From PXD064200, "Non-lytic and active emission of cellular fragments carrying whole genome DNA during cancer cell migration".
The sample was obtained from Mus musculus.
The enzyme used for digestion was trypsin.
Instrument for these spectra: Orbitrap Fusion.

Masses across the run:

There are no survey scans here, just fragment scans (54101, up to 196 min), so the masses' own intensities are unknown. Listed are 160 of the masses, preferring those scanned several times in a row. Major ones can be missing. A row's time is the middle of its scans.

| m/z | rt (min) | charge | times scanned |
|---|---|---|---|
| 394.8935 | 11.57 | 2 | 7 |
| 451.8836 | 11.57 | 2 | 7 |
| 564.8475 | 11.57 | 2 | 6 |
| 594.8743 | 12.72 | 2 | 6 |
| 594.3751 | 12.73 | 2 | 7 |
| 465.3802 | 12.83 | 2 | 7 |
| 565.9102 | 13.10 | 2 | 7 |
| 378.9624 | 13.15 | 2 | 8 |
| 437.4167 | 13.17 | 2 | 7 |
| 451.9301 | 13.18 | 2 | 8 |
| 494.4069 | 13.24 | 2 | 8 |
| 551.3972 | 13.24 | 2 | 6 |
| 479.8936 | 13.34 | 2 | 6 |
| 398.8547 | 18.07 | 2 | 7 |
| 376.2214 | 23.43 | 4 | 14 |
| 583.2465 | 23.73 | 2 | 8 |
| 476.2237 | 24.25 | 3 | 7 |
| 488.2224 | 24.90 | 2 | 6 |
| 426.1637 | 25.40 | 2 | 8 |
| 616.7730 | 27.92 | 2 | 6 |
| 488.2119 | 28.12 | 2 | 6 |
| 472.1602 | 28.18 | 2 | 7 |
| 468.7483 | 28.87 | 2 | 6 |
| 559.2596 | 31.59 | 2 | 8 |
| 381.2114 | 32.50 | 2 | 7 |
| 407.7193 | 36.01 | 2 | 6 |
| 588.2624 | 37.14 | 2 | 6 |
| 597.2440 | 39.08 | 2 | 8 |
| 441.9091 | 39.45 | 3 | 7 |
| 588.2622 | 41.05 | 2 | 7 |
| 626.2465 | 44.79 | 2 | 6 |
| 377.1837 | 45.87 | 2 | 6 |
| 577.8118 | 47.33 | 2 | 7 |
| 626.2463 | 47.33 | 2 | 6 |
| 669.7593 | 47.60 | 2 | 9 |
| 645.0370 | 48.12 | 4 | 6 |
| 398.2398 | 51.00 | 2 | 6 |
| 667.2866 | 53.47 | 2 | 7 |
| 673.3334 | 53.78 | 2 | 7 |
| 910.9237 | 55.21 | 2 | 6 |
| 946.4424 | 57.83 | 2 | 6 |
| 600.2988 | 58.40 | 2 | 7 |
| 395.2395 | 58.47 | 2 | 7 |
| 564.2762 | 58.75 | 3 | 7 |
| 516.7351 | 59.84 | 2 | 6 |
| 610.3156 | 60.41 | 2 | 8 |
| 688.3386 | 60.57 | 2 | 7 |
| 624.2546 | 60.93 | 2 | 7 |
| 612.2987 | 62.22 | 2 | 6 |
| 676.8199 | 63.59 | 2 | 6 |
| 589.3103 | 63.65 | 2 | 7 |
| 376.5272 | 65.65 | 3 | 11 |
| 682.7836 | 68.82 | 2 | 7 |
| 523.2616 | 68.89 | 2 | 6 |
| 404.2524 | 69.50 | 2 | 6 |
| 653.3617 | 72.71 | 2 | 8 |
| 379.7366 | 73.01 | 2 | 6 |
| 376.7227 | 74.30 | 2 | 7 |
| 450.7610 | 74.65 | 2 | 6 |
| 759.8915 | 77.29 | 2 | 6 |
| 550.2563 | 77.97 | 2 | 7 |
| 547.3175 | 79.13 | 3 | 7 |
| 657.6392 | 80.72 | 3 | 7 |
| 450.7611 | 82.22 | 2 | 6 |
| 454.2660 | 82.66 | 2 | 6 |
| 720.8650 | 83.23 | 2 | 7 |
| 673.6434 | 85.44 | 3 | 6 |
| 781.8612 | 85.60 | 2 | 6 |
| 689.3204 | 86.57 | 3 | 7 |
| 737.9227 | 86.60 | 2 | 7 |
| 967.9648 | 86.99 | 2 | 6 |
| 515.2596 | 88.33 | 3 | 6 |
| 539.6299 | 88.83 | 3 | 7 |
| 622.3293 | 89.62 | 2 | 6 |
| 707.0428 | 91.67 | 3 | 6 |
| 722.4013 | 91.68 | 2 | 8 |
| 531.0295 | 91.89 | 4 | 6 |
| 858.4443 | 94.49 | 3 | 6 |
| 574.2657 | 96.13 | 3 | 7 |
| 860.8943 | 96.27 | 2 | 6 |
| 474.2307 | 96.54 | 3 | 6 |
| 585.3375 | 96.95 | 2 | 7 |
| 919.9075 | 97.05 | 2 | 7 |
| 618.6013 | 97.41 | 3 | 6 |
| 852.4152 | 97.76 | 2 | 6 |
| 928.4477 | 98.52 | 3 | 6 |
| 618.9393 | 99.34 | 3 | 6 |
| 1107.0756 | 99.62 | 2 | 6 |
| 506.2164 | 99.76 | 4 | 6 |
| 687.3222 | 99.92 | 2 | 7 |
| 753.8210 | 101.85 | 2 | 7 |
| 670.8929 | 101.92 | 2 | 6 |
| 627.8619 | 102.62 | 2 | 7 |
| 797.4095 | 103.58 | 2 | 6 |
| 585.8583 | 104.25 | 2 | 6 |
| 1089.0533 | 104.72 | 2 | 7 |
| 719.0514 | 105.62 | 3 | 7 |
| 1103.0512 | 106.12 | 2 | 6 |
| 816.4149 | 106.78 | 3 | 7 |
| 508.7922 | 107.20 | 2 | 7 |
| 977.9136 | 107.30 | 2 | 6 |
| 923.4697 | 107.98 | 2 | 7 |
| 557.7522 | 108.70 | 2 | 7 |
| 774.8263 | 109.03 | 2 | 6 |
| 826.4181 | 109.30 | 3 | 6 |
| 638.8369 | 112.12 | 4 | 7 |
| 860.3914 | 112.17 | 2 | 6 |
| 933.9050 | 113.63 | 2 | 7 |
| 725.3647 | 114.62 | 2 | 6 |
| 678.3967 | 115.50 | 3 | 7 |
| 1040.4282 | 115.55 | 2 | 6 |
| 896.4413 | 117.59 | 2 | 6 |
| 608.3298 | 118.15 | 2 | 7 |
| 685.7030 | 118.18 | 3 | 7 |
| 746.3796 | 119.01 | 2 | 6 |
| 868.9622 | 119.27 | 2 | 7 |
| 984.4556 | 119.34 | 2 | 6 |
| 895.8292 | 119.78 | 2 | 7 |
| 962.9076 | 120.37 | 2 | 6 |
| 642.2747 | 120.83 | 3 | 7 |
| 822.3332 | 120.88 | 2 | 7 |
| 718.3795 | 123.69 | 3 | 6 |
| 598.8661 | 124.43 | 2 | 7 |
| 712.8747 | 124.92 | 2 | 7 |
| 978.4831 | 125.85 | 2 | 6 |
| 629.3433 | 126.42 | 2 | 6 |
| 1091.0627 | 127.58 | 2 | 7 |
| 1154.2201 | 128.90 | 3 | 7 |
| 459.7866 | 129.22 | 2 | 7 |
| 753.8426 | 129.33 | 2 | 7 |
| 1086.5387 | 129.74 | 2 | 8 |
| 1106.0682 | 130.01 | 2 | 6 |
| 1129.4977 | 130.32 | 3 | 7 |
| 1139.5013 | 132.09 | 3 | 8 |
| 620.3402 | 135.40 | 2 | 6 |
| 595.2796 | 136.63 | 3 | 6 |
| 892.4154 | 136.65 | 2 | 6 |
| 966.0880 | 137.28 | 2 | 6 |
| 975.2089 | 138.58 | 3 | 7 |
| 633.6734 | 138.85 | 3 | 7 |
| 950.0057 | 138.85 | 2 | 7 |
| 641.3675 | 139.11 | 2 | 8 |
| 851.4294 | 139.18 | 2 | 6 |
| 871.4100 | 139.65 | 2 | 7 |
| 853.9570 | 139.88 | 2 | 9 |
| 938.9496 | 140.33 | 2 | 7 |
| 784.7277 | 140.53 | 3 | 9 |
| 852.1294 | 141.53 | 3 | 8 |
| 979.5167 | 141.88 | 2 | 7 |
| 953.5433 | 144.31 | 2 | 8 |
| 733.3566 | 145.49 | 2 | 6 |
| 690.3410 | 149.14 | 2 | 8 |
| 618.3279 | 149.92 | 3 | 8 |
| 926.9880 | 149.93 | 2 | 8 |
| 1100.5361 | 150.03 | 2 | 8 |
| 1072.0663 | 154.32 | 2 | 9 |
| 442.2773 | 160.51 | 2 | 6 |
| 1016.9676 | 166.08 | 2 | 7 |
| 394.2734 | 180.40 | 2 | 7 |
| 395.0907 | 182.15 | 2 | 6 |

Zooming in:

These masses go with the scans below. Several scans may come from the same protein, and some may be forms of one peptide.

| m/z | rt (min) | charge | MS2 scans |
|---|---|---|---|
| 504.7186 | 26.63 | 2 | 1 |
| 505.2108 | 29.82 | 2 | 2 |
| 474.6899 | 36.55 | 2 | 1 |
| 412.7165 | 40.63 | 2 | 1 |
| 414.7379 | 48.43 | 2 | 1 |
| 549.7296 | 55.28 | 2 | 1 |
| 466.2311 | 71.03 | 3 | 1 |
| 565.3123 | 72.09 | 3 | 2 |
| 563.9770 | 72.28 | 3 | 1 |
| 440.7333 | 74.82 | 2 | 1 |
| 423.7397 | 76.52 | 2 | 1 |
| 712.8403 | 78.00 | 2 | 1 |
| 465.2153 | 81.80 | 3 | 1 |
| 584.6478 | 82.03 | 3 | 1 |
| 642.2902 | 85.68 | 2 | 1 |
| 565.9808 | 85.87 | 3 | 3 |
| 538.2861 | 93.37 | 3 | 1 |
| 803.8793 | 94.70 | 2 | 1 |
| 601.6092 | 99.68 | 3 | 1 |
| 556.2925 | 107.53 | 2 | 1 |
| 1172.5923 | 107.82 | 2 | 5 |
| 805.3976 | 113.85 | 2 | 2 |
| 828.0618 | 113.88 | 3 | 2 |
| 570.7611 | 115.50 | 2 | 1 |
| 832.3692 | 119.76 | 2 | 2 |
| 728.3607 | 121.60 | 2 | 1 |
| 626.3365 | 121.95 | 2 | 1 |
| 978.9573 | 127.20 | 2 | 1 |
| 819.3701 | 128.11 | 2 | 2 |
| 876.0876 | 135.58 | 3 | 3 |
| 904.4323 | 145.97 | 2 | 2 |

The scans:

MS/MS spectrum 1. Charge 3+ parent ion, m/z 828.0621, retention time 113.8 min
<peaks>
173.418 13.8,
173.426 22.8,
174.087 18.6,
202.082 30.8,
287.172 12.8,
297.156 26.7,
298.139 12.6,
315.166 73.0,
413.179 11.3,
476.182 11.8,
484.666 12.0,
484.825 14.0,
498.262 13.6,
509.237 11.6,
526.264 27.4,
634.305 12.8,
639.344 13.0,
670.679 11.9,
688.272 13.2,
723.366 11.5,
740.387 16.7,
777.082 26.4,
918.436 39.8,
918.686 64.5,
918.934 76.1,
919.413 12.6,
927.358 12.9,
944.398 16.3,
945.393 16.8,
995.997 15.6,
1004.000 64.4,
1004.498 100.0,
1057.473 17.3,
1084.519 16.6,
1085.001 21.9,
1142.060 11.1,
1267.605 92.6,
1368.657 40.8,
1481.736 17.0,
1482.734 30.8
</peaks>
Possible peptides:
1) NSLC[Carboxymethyl]PSGGNILTPLLQQDC[Carboxymethyl]HQK, good
Peak identities:
* 174.087 = a2
* 202.082 = b2
* 287.172 = a3
* 297.156 = b3-H2O
* 298.139 = b3-NH3
* 315.166 = b3
* 413.179 = internal PSGGN
* 476.182 = b4
* 526.264 = internal PSGGNI
* 634.305 = y10 2+
* 688.272 = y5
* 927.358 = y7-NH3
* 944.398 = y7
* 1004.000 = y18 2+
* 1004.498 = y18 2+ isotope
* 1057.473 = y8
* 1084.519 = y19 2+
* 1267.605 = y10
* 1368.657 = y11
* 1481.736 = y12

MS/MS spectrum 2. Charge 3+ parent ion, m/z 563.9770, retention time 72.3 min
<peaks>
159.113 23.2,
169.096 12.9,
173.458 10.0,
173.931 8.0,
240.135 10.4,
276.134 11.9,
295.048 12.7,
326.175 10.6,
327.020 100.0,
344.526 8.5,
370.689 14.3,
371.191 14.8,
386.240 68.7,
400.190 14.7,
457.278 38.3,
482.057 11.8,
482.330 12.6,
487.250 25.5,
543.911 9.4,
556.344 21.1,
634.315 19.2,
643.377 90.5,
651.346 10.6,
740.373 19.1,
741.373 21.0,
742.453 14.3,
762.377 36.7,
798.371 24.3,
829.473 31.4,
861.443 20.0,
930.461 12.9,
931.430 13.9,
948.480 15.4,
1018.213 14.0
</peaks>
Possible peptides:
1) KTEQFQVSVSVAPAAK, firm
Peak identities:
* 169.096 = internal AP
* 240.135 = internal APA
* 276.134 = internal QF
* 386.240 = y4
* 457.278 = y5
* 487.250 = b4
* 556.344 = y6
* 634.315 = b5
* 643.377 = y7
* 742.453 = y8
* 762.377 = b6
* 829.473 = y9
* 861.443 = b7
* 930.461 = b8-H2O
* 948.480 = b8

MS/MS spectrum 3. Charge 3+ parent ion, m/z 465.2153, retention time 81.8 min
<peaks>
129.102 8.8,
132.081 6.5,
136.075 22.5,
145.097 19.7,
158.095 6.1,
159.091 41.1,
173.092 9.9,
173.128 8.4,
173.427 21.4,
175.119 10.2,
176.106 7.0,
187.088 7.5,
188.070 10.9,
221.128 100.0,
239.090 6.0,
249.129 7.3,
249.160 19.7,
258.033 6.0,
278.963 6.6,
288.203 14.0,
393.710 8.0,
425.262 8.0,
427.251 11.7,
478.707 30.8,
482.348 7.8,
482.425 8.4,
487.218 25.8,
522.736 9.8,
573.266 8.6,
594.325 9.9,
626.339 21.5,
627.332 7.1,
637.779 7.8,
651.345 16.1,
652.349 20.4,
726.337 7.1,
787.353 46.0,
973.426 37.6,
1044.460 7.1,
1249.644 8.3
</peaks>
Possible peptides:
1) TFTAWC[Carboxymethyl]NSHLR, firm
Peak identities:
* 145.097 = internal TA-CO
* 158.095 = y1-NH3
* 159.091 = immonium W
* 173.092 = internal TA
* 175.119 = y1
* 221.128 = a2
* 288.203 = y2
* 425.262 = y3
* 478.707 = y7-NH3 2+
* 487.218 = y7 2+
* 522.736 = y8 2+
* 573.266 = y9 2+
* 626.339 = y5
* 787.353 = y6
* 973.426 = y7
* 1044.460 = y8

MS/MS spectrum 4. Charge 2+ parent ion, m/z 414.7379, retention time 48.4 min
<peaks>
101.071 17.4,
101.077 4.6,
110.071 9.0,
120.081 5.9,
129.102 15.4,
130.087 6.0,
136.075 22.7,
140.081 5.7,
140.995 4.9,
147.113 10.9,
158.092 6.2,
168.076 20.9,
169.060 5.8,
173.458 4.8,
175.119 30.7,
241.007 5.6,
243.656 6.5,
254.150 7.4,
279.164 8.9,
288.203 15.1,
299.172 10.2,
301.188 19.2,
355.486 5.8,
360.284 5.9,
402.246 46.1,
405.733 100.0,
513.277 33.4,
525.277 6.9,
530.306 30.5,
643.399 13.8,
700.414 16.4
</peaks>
Possible peptides:
1) QGLQNLR, firm
Peak identities:
* 101.071 = a1
* 158.092 = a2
* 168.076 = b2-H2O
* 169.060 = b2-NH3
* 175.119 = y1
* 288.203 = y2
* 299.172 = b3
* 402.246 = y3
* 405.733 = parent-H2O 2+
* 513.277 = y4-NH3
* 530.306 = y4
* 700.414 = y6

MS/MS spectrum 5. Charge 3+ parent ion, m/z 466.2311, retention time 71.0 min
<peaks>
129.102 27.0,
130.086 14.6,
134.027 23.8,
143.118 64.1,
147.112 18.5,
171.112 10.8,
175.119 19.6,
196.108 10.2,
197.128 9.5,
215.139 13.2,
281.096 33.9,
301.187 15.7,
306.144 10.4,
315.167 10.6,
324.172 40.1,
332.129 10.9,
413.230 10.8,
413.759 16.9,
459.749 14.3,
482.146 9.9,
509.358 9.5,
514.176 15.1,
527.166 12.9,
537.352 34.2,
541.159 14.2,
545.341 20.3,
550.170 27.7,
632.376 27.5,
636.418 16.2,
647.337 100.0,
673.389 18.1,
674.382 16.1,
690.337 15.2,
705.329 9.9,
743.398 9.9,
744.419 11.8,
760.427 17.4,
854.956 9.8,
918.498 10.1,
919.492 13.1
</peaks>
Possible peptides:
1) GLC[Carboxymethyl]FGTIPHTHR, firm
Peak identities:
* 143.118 = a2
* 171.112 = b2
* 175.119 = y1
* 197.128 = internal TI-H2O
* 215.139 = internal TI
* 306.144 = internal FGT
* 315.167 = y5-H2O 2+
* 324.172 = y5 2+
* 332.129 = b3
* 413.230 = y3
* 459.749 = y8 2+
* 647.337 = y5
* 743.398 = y6-NH3
* 760.427 = y6
* 918.498 = y8

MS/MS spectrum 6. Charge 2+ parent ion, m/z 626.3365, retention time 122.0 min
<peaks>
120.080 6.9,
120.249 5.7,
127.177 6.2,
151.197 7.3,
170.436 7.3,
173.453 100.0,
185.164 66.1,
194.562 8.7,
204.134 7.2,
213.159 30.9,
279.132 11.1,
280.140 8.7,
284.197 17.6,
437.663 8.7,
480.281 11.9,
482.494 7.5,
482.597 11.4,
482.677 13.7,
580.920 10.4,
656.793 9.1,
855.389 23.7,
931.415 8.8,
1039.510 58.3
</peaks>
Possible peptides:
1) LVALC[Carboxymethyl]DVLYGK, firm
Peak identities:
* 185.164 = a2
* 204.134 = y2
* 213.159 = b2
* 284.197 = b3
* 480.281 = y4
* 855.389 = y7
* 1039.510 = y9

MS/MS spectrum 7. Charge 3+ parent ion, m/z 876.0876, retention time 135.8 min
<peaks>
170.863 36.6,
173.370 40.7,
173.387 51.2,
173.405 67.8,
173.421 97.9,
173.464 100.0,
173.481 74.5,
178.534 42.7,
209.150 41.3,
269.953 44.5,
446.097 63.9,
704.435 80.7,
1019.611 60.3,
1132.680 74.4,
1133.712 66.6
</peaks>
Possible peptides:
1) TFHETLNC[Carboxymethyl]C[Carboxymethyl]GSNALTTLTTTILR, tentative
Peak identities:
* 704.435 = y6
* 1019.611 = y9
* 1132.680 = y10

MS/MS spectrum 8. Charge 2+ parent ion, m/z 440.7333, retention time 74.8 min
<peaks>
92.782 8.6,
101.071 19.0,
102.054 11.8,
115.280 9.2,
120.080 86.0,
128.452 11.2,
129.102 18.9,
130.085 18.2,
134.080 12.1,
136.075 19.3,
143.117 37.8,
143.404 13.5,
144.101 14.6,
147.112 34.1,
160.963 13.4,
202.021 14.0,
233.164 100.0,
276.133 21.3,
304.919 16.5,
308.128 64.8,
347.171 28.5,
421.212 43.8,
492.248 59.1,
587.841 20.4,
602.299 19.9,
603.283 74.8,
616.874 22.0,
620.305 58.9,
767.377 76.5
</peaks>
Possible peptides:
1) IFQALC[Carboxymethyl]K, firm
Peak identities:
* 101.071 = immonium Q
* 120.080 = immonium F
* 129.102 = y1-H2O
* 130.085 = y1-NH3
* 147.112 = y1
* 233.164 = a2
* 276.133 = internal FQ
* 308.128 = y2
* 347.171 = internal FQA
* 421.212 = y3
* 492.248 = y4
* 603.283 = y5-NH3
* 620.305 = y5
* 767.377 = y6

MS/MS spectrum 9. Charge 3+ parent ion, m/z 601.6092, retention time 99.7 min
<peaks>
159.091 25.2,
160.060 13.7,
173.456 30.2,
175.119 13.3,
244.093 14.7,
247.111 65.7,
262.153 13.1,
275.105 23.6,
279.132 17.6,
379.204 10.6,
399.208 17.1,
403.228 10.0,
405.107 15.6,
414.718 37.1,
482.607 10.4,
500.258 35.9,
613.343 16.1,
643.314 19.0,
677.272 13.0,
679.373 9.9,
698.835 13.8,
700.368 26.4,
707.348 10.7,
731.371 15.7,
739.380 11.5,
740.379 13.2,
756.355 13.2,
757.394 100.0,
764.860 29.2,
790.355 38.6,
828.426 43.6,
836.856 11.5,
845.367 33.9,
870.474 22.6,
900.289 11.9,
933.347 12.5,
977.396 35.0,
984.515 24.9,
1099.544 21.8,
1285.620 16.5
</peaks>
Possible peptides:
1) IC[Carboxymethyl]DQWDNLGSLTHSR, firm
Peak identities:
* 159.091 = immonium W
* 175.119 = y1
* 244.093 = internal DQ
* 247.111 = a2
* 262.153 = y2
* 275.105 = b2
* 379.204 = y7 2+
* 399.208 = y3
* 405.107 = internal C[Carboxymethyl]DQ
* 500.258 = y4
* 613.343 = y5
* 643.314 = y11 2+
* 698.835 = y12-NH3 2+
* 700.368 = y6
* 707.348 = y12 2+
* 739.380 = y7-H2O
* 740.379 = y7-NH3
* 756.355 = y13-NH3 2+
* 757.394 = y7
* 764.860 = y13 2+
* 836.856 = y14-NH3 2+
* 845.367 = y14 2+
* 870.474 = y8
* 933.347 = b7
* 984.515 = y9
* 1099.544 = y10
* 1285.620 = y11

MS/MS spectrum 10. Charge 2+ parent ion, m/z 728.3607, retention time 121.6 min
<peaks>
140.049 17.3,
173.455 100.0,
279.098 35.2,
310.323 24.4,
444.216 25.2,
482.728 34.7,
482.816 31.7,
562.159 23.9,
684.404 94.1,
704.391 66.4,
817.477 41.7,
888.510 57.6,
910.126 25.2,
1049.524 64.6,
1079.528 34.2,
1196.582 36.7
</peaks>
Possible peptides:
1) TGTFC[Carboxymethyl]ALSTVLER, good
Peak identities:
* 704.391 = y6
* 817.477 = y7
* 888.510 = y8
* 1049.524 = y9
* 1196.582 = y10

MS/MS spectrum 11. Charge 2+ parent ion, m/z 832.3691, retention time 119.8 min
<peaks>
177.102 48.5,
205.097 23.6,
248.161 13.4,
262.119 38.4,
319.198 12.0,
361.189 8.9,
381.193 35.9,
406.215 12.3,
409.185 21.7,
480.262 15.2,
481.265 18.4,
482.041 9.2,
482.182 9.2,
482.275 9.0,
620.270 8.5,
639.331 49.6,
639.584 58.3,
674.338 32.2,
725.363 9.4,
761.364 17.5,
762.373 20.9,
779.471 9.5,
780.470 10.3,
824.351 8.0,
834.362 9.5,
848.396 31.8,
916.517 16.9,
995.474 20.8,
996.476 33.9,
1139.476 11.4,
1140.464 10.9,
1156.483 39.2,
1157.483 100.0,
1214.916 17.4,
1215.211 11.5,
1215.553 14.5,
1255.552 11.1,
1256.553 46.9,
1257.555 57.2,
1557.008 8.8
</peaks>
Possible peptides:
1) GFGFVC[Carboxymethyl]FSSPEEATK, firm
Peak identities:
* 177.102 = a2
* 205.097 = b2
* 248.161 = y2
* 262.119 = b3
* 319.198 = y3
* 381.193 = y7 2+
* 409.185 = b4
* 674.338 = y6
* 761.364 = y7
* 848.396 = y8
* 995.474 = y9
* 1139.476 = y10-NH3
* 1156.483 = y10
* 1255.552 = y11

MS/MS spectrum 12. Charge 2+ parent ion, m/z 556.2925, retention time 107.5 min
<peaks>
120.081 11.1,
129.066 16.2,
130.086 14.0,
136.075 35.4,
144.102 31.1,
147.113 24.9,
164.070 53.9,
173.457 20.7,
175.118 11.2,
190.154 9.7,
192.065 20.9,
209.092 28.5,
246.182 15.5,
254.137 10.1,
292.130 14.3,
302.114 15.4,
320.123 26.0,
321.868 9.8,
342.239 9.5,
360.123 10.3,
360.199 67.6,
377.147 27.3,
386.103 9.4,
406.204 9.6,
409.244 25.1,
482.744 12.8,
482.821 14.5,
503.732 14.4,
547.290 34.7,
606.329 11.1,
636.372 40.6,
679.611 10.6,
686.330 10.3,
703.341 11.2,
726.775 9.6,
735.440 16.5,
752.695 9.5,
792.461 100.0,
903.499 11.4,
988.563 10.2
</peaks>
Possible peptides:
1) [Formyl]-YQGVNLYVK, good
Peak identities:
* 130.086 = y1-NH3
* 136.075 = immonium Y
* 147.113 = y1
* 164.070 = a1
* 192.065 = b1
* 246.182 = y2
* 292.130 = a2
* 302.114 = b2-H2O
* 320.123 = b2
* 360.123 = b3-NH3
* 377.147 = b3
* 409.244 = y3
* 547.290 = parent-H2O 2+
* 636.372 = y5
* 703.341 = b6
* 735.440 = y6
* 792.461 = y7
* 903.499 = y8-NH3

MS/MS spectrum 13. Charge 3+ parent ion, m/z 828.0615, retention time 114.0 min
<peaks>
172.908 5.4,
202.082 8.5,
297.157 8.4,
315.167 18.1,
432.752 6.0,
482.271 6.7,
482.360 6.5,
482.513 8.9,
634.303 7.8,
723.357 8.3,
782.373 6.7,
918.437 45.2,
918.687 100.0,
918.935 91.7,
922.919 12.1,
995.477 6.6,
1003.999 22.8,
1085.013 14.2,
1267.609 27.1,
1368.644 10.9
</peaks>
Same precursor as scan 1 and at about the same time. Recurring here: scan 1's b2, b3, y10, y10 2+, y11 and y18 2+.
Possible peptides:
1) NSLC[Carboxymethyl]PSGGNILTPLLQQDC[Carboxymethyl]HQK, tentative
Peak identities:
* 202.082 = b2
* 297.157 = b3-H2O
* 315.167 = b3
* 634.303 = y10 2+
* 995.477 = y18-NH3 2+
* 1003.999 = y18 2+
* 1267.609 = y10
* 1368.644 = y11

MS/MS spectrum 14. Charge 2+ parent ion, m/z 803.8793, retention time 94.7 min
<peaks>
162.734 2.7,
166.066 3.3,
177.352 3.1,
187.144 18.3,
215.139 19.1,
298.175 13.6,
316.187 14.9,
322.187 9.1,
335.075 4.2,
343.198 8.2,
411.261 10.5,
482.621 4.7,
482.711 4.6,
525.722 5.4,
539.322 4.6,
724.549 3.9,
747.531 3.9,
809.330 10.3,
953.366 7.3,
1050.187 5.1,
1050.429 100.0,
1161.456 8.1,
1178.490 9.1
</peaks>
Possible peptides:
1) TITLQPGSPC[Carboxymethyl]NDFR, firm
Peak identities:
* 187.144 = a2
* 215.139 = b2
* 298.175 = b3-H2O
* 316.187 = b3
* 322.187 = y2
* 343.198 = internal TLQ
* 411.261 = b4-H2O
* 525.722 = y9 2+
* 539.322 = b5-H2O
* 809.330 = y6
* 1050.429 = y9
* 1161.456 = y10-NH3
* 1178.490 = y10

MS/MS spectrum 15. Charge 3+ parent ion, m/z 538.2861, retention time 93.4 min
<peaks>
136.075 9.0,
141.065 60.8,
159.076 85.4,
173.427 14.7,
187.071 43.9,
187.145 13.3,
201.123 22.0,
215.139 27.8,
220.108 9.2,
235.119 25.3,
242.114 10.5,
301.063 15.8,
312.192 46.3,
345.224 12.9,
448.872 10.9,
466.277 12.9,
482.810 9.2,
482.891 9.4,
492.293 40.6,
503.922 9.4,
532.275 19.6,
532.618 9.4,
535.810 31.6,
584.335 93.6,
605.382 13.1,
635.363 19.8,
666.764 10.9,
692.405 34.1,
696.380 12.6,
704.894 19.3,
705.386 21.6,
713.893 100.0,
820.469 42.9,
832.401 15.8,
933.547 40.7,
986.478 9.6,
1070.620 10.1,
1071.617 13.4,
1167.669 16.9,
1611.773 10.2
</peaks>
Possible peptides:
1) GEGTTPHLQSIFLGR, firm
Peak identities:
* 159.076 = a2
* 187.071 = b2
* 201.123 = internal SI
* 235.119 = internal PH
* 345.224 = y3
* 492.293 = y4
* 532.618 = parent-NH3 3+
* 535.810 = y9 2+
* 584.335 = y10 2+
* 605.382 = y5
* 692.405 = y6
* 704.894 = y13-H2O 2+
* 705.386 = y13-NH3 2+
* 713.893 = y13 2+
* 820.469 = y7
* 933.547 = y8
* 1070.620 = y9
* 1071.617 = y9 isotope
* 1167.669 = y10

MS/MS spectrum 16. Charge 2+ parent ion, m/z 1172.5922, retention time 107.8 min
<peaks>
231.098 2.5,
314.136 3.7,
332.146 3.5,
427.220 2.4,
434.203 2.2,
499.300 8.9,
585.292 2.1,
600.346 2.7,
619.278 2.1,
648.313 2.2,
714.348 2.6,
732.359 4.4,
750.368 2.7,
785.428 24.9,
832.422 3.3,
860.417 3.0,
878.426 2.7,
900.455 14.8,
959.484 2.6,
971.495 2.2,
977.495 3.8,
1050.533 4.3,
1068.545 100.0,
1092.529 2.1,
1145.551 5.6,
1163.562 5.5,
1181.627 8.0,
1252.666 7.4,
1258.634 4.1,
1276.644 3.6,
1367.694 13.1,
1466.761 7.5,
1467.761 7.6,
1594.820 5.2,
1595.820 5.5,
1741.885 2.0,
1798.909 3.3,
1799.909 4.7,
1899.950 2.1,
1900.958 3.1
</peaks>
Possible peptides: unknown

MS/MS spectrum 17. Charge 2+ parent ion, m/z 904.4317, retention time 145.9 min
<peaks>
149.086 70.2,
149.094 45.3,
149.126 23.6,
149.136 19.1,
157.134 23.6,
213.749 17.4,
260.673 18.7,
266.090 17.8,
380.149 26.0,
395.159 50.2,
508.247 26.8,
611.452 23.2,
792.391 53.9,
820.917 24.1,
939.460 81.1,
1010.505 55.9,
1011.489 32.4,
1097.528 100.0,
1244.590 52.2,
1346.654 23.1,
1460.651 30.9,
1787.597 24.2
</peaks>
Possible peptides:
1) ALYDTFSAFGNILSC[Carboxymethyl]K, firm
Peak identities:
* 157.134 = a2
* 395.159 = y3
* 508.247 = y4
* 792.391 = y7
* 939.460 = y8
* 1010.505 = y9
* 1097.528 = y10
* 1244.590 = y11
* 1460.651 = y13

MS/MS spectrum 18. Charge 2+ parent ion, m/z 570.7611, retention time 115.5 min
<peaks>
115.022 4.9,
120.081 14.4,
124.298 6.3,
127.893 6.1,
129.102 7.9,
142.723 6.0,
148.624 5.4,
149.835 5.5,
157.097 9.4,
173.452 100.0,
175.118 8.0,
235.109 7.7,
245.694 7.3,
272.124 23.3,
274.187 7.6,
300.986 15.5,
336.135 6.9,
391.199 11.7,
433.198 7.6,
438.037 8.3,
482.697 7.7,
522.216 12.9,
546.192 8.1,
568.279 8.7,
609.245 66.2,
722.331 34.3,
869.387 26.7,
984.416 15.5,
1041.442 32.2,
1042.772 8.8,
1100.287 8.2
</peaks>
Possible peptides:
1) VGDFLSWC[Carboxymethyl]R, firm
Peak identities:
* 120.081 = immonium F
* 129.102 = a2
* 157.097 = b2
* 175.118 = y1
* 272.124 = b3
* 336.135 = y2
* 522.216 = y3
* 609.245 = y4
* 722.331 = y5
* 869.387 = y6
* 984.416 = y7
* 1041.442 = y8

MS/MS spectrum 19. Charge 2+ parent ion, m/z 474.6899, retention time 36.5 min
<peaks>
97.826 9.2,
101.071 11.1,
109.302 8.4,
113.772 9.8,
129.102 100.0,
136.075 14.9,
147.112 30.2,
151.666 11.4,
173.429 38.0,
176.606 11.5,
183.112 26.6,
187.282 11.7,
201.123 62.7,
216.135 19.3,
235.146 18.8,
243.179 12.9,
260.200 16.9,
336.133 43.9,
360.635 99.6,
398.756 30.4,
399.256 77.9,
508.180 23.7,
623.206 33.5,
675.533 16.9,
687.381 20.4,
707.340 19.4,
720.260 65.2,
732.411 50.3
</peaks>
Possible peptides:
1) EVPDGDC[Carboxymethyl]R, good
Peak identities:
* 201.123 = a2
* 336.133 = y2
* 360.635 = y6 2+
* 508.180 = y4
* 623.206 = y5
* 720.260 = y6

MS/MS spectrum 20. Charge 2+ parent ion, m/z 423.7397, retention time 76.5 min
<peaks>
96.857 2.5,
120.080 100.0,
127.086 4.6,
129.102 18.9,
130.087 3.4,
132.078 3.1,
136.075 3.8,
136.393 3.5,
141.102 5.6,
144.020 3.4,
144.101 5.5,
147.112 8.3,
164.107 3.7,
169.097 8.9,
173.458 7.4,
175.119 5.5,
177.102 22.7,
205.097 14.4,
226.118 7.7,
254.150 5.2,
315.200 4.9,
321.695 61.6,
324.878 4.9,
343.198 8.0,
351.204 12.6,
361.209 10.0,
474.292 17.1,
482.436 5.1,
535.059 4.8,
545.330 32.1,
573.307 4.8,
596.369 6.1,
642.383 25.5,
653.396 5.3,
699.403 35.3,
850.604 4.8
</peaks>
Possible peptides:
1) FGPALS[Formyl]VK, good
Peak identities:
* 120.080 = immonium F
* 129.102 = y1-H2O
* 130.087 = y1-NH3
* 141.102 = internal PA-CO
* 147.112 = y1
* 169.097 = internal PA
* 177.102 = a2
* 205.097 = b2
* 226.118 = internal GPA
* 321.695 = y6 2+
* 343.198 = y3-H2O
* 361.209 = y3
* 474.292 = y4
* 545.330 = y5
* 642.383 = y6
* 699.403 = y7

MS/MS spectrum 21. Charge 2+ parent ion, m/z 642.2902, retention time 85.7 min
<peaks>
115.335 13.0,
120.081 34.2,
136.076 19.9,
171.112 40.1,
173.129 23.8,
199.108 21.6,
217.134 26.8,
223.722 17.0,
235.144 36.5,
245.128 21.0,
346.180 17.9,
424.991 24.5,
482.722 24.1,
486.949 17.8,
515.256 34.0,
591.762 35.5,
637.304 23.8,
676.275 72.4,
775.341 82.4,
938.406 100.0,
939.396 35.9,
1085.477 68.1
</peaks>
Possible peptides:
1) TPFYVC[Carboxymethyl]PGEGR, firm
Peak identities:
* 120.081 = immonium F
* 136.076 = immonium Y
* 171.112 = a2
* 199.108 = b2
* 217.134 = internal PF-CO
* 245.128 = internal PF
* 346.180 = b3
* 515.256 = y5
* 591.762 = y10 2+
* 676.275 = y6
* 775.341 = y7
* 938.406 = y8
* 1085.477 = y9

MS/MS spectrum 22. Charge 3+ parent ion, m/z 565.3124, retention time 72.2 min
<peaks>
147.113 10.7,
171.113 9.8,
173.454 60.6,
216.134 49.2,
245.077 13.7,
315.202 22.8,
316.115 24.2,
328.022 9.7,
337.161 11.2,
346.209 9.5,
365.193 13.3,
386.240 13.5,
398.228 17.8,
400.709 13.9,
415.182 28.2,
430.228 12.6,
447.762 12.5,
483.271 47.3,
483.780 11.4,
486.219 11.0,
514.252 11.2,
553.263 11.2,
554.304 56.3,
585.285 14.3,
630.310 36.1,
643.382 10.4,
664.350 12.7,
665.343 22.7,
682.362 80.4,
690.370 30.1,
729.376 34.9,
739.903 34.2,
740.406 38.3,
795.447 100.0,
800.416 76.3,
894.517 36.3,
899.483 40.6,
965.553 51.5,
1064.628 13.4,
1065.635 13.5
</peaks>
Possible peptides:
1) SKVDEAVAVLQAHQAK, firm
Peak identities:
* 147.113 = y1
* 171.113 = internal AV
* 216.134 = b2
* 245.077 = internal DE
* 315.202 = b3
* 316.115 = internal DEA
* 337.161 = internal QAH
* 346.209 = y3
* 365.193 = b7 2+
* 398.228 = y7 2+
* 400.709 = b8 2+
* 415.182 = internal VDEA
* 430.228 = b4
* 447.762 = y8 2+
* 483.271 = y4
* 554.304 = y5
* 630.310 = b6
* 665.343 = y6-NH3
* 682.362 = y6
* 690.370 = y13 2+
* 729.376 = b7
* 739.903 = y14 2+
* 740.406 = y14 2+ isotope
* 795.447 = y7
* 800.416 = b8
* 894.517 = y8
* 899.483 = b9
* 965.553 = y9
* 1064.628 = y10
* 1065.635 = y10 isotope

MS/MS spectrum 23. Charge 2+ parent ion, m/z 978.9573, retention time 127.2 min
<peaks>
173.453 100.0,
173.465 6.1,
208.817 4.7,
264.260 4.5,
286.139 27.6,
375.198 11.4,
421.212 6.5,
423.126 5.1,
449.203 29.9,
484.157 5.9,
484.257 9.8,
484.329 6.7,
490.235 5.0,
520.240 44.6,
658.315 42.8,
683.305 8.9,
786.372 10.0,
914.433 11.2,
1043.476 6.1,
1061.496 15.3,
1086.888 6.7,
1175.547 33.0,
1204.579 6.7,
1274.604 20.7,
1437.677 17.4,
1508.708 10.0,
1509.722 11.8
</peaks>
Possible peptides:
1) [Formyl]-SLGYAYVNFQQPADAER, good
Peak identities:
* 286.139 = b3
* 375.198 = y3
* 449.203 = b4
* 520.240 = b5
* 658.315 = y6
* 683.305 = b6
* 786.372 = y7
* 914.433 = y8
* 1043.476 = b9
* 1061.496 = y9
* 1175.547 = y10
* 1274.604 = y11
* 1437.677 = y12
* 1508.708 = y13
* 1509.722 = y13 isotope

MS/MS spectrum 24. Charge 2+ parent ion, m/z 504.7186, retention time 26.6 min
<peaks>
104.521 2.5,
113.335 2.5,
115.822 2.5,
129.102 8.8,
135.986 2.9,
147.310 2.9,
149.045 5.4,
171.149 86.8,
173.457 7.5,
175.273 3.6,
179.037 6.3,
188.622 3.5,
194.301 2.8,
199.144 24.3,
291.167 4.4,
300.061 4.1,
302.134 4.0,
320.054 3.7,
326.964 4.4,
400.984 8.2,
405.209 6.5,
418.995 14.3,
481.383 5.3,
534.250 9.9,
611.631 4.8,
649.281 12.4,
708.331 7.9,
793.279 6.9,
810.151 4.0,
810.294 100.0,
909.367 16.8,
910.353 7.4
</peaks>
Possible peptides:
1) VVC[Carboxymethyl]DENGSK, firm
Peak identities:
* 129.102 = y1-H2O
* 171.149 = a2
* 199.144 = b2
* 291.167 = y3
* 405.209 = y4
* 534.250 = y5
* 649.281 = y6
* 810.294 = y7
* 909.367 = y8

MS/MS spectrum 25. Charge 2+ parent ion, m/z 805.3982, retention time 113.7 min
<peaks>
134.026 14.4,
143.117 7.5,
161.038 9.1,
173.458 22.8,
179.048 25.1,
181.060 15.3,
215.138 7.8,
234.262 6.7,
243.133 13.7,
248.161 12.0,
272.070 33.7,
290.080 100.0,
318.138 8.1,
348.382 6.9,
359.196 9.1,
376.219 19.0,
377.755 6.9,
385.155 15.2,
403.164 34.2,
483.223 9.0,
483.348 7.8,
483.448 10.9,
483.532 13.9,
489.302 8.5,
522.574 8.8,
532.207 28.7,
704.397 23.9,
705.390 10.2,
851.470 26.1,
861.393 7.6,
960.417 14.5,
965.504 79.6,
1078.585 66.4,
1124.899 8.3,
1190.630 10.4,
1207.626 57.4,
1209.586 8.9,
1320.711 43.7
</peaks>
Possible peptides:
1) C[Carboxymethyl]QLEINFNTLQTK, firm
Peak identities:
* 134.026 = a1
* 215.138 = internal TL
* 243.133 = internal LE
* 248.161 = y2
* 272.070 = b2-H2O
* 290.080 = b2
* 359.196 = y3-NH3
* 376.219 = y3
* 385.155 = b3-H2O
* 403.164 = b3
* 489.302 = y4
* 532.207 = b4
* 704.397 = y6
* 851.470 = y7
* 965.504 = y8
* 1078.585 = y9
* 1207.626 = y10
* 1320.711 = y11

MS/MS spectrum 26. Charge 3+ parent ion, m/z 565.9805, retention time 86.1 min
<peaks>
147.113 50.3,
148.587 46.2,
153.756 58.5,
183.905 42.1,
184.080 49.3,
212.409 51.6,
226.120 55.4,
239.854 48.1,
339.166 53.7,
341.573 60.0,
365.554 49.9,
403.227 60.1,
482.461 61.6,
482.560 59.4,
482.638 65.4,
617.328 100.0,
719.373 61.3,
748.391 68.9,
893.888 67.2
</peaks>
Possible peptides: no peptide assigned

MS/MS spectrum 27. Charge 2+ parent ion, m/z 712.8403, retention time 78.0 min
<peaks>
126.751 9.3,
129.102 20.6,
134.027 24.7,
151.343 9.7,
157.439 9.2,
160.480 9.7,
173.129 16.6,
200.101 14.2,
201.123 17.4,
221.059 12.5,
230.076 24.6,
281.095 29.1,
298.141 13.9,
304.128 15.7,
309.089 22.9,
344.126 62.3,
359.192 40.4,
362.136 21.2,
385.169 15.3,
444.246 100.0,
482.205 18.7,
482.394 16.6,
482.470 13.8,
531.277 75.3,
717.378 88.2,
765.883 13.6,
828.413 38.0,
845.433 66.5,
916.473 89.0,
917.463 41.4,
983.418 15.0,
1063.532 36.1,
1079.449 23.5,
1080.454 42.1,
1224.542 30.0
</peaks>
Possible peptides:
1) LSC[Carboxymethyl]FAQSVSPAEK, firm
Peak identities:
* 129.102 = y1-H2O
* 173.129 = a2
* 200.101 = internal AQ
* 201.123 = b2
* 281.095 = internal C[Carboxymethyl]F-CO
* 298.141 = internal PAE
* 309.089 = internal C[Carboxymethyl]F
* 344.126 = b3-H2O
* 359.192 = y7 2+
* 362.136 = b3
* 385.169 = internal SPAE
* 444.246 = y4
* 531.277 = y5
* 717.378 = y7
* 828.413 = y8-NH3
* 845.433 = y8
* 916.473 = y9
* 1063.532 = y10

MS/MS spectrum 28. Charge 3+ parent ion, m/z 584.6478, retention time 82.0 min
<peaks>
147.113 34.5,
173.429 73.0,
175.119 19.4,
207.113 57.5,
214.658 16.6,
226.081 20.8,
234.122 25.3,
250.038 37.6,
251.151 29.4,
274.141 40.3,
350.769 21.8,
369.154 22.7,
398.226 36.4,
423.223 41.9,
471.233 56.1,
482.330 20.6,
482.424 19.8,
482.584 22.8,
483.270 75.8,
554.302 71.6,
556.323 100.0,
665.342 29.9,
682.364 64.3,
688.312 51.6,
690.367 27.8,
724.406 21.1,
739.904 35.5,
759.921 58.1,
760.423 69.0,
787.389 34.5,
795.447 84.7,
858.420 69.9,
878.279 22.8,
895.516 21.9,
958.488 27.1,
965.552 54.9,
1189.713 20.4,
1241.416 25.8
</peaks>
Compared with scan 22, the neutral mass is about 58.01 Da heavier. Recurring here: that scan's y4, y5, y6, y7, y7 2+, y9, y13 2+ and y14 2+. Moved by the same mass: scan 22's b2 to 274.141, b6 to 688.312, b7 to 787.389, b8 to 858.420.
Possible peptides:
1) SK[Carboxymethyl]VDEAVAVLQAHQAK, fair
Peak identities:
* 147.113 = y1
* 274.141 = b2
* 398.226 = y7 2+
* 483.270 = y4
* 554.302 = y5
* 665.342 = y6-NH3
* 682.364 = y6
* 688.312 = b6
* 690.367 = y13 2+
* 739.904 = y14 2+
* 787.389 = b7
* 795.447 = y7
* 858.420 = b8
* 965.552 = y9

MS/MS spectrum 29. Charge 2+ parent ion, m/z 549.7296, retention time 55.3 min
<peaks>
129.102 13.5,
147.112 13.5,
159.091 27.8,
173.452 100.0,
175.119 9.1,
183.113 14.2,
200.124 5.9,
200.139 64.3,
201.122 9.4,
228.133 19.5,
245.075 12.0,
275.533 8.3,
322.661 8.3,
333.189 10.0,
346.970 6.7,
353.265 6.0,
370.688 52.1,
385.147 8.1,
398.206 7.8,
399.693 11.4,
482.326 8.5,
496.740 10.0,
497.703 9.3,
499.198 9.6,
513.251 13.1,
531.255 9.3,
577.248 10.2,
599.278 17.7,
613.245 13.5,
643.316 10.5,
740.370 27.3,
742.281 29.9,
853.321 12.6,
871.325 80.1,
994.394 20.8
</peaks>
Possible peptides:
1) NLEENYC[Carboxymethyl]R, firm
Peak identities:
* 175.119 = y1
* 200.139 = a2
* 228.133 = b2
* 499.198 = y3
* 613.245 = y4
* 742.281 = y5
* 853.321 = y6-H2O
* 871.325 = y6

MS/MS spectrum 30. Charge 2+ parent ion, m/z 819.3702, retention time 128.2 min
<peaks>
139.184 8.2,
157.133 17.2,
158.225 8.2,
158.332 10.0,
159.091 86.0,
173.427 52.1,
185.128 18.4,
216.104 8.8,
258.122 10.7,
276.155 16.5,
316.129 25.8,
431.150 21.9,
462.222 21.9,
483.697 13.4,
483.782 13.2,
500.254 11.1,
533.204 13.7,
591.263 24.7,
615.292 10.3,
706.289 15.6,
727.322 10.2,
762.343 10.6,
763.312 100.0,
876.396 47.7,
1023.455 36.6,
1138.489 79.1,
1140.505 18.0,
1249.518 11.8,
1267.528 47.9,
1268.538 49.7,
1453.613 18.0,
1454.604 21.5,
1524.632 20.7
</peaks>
Possible peptides:
1) IAWEDFLGDEADEK, firm
Peak identities:
* 157.133 = a2
* 159.091 = immonium W
* 185.128 = b2
* 258.122 = internal AW
* 276.155 = y2
* 316.129 = internal WE
* 462.222 = y4
* 500.254 = b4
* 591.263 = y5
* 706.289 = y6
* 762.343 = b6
* 763.312 = y7
* 876.396 = y8
* 1023.455 = y9
* 1138.489 = y10
* 1249.518 = y11-H2O
* 1267.528 = y11
* 1268.538 = y11 isotope
* 1453.613 = y12
* 1454.604 = y12 isotope

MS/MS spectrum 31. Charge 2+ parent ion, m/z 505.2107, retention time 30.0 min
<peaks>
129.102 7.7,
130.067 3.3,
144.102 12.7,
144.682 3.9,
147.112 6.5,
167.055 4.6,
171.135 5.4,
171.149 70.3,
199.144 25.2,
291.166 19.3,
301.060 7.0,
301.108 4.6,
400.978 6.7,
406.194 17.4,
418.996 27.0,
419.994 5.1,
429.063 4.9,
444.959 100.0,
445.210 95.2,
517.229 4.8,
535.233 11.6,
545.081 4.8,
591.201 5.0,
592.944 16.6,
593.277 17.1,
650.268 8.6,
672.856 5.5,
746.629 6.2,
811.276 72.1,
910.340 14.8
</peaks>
Against scan 24, this peptide measures about 0.98 Da heavier. Shared peaks include scan 24's b2 and y3. Moved by the same mass: scan 24's y4 to 406.194, y5 to 535.233, y6 to 650.268, y7 to 811.276, y8 to 910.340.
Possible peptides:
1) VVC[Carboxymethyl]DEN[Deamidated]GSK, firm
Peak identities:
* 129.102 = y1-H2O
* 147.112 = y1
* 171.149 = a2
* 199.144 = b2
* 291.166 = y3
* 406.194 = y4
* 517.229 = y5-H2O
* 535.233 = y5
* 650.268 = y6
* 811.276 = y7
* 910.340 = y8

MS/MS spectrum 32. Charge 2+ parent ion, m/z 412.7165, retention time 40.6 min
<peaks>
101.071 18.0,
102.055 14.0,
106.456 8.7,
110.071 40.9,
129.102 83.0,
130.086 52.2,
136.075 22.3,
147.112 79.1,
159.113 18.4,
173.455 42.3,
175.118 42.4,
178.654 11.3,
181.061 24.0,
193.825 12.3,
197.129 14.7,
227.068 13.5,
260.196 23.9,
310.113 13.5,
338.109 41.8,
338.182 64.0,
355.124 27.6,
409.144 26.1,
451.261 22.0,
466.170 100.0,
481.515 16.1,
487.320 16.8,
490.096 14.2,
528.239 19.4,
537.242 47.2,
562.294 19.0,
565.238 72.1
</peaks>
Possible peptides:
1) [Formyl]-GDHAGVLK, good
Peak identities:
* 110.071 = immonium H
* 129.102 = y1-H2O
* 130.086 = y1-NH3
* 147.112 = y1
* 260.196 = y2
* 310.113 = a3
* 338.109 = b3
* 409.144 = b4
* 466.170 = b5
* 487.320 = y5
* 537.242 = a6
* 565.238 = b6

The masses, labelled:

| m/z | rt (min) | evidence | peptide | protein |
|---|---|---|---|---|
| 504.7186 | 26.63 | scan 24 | VVC[Carboxymethyl]DENGSK | Pabpc1 |
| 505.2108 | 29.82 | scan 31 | VVC[Carboxymethyl]DEN[Deamidated]GSK | Pabpc1 |
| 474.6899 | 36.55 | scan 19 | EVPDGDC[Carboxymethyl]R | Fscn1 |
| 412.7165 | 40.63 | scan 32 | [Formyl]-GDHAGVLK | Fscn1 |
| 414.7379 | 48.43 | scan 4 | QGLQNLR | Stx4 |
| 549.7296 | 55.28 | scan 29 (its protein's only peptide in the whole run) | NLEENYC[Carboxymethyl]R | Plg (rests on one peptide) |
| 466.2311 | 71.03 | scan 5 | GLC[Carboxymethyl]FGTIPHTHR | D17H6S56E-5 |
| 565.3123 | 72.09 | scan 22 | SKVDEAVAVLQAHQAK | Pabpc1 |
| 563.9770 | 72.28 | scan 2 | KTEQFQVSVSVAPAAK | ITIH4 of Bos taurus, a contaminant |
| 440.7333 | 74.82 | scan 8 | IFQALC[Carboxymethyl]K | Slc12a2 |
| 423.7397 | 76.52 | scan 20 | FGPALS[Formyl]VK | Pabpc1 |
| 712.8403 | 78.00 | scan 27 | LSC[Carboxymethyl]FAQSVSPAEK | Fscn1 |
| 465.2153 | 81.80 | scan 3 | TFTAWC[Carboxymethyl]NSHLR | Actn4 (or a close relative) |
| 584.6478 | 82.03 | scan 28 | SK[Carboxymethyl]VDEAVAVLQAHQAK (uncertain) | Pabpc1, if the peptide is right |
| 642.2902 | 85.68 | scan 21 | TPFYVC[Carboxymethyl]PGEGR | D17H6S56E-5 |
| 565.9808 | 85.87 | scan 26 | unlabelled | - |
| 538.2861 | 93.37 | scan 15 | GEGTTPHLQSIFLGR | Bst1 |
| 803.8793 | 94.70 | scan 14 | TITLQPGSPC[Carboxymethyl]NDFR | Adam10 |
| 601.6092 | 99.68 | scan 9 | IC[Carboxymethyl]DQWDNLGSLTHSR | Actn4 |
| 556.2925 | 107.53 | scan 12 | [Formyl]-YQGVNLYVK | Pabpc1 (or a close relative) |
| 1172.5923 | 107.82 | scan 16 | unlabelled | - |
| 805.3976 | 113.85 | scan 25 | C[Carboxymethyl]QLEINFNTLQTK | Actn4 (or a close relative) |
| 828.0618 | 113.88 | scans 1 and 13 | NSLC[Carboxymethyl]PSGGNILTPLLQQDC[Carboxymethyl]HQK | Cd81 |
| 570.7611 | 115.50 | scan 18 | VGDFLSWC[Carboxymethyl]R | Bst1 |
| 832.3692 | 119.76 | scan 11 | GFGFVC[Carboxymethyl]FSSPEEATK | Pabpc1 (or a close relative) |
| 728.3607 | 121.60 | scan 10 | TGTFC[Carboxymethyl]ALSTVLER | Ptpra |
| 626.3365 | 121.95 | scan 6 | LVALC[Carboxymethyl]DVLYGK | Bst1 |
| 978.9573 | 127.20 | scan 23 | [Formyl]-SLGYAYVNFQQPADAER | Pabpc1 |
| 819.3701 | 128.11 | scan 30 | IAWEDFLGDEADEK | Cldnd1 |
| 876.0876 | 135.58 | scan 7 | TFHETLNC[Carboxymethyl]C[Carboxymethyl]GSNALTTLTTTILR (uncertain) | Cd81, if the peptide is right |
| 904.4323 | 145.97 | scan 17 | ALYDTFSAFGNILSC[Carboxymethyl]K | Pabpc1 |

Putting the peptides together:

- Scans 3, 9 and 25: 3 peptides of Alpha-actinin-4 (Actn4, P57780). These scans cover residues 56-66, 352-364 and 499-513 of its 912 residues. 2 of the peptides could also come from a close relative.
- Scans 5 and 21: 2 peptides of DNA segment, Chr 17, human D6S56E 5 (D17H6S56E-5, A0ABJ3HKP8). These scans cover residues 147-157 and 381-392 of its 621 residues.
- Scans 6, 15 and 18: 3 peptides of ADP-ribosyl cyclase/cyclic ADP-ribose hydrolase 2 (Bst1, Q64277). These scans cover residues 31-45 and 119-138 of its 311 residues.
- Scans 11, 12, 17, 20, 22, 23, 24 and 31: 7 peptides of Polyadenylate-binding protein 1 (Pabpc1, P29341). These scans cover residues 51-67, 114-138, 214-221, 291-299, 334-348 and 605-620 of its 636 residues. 2 of the peptides could also come from a close relative. Scan 28 may belong here too.
- Scans 19, 27 and 32: 3 peptides of Fascin (Fscn1, Q61553). These scans cover residues 83-90, 119-131 and 472-479 of its 493 residues.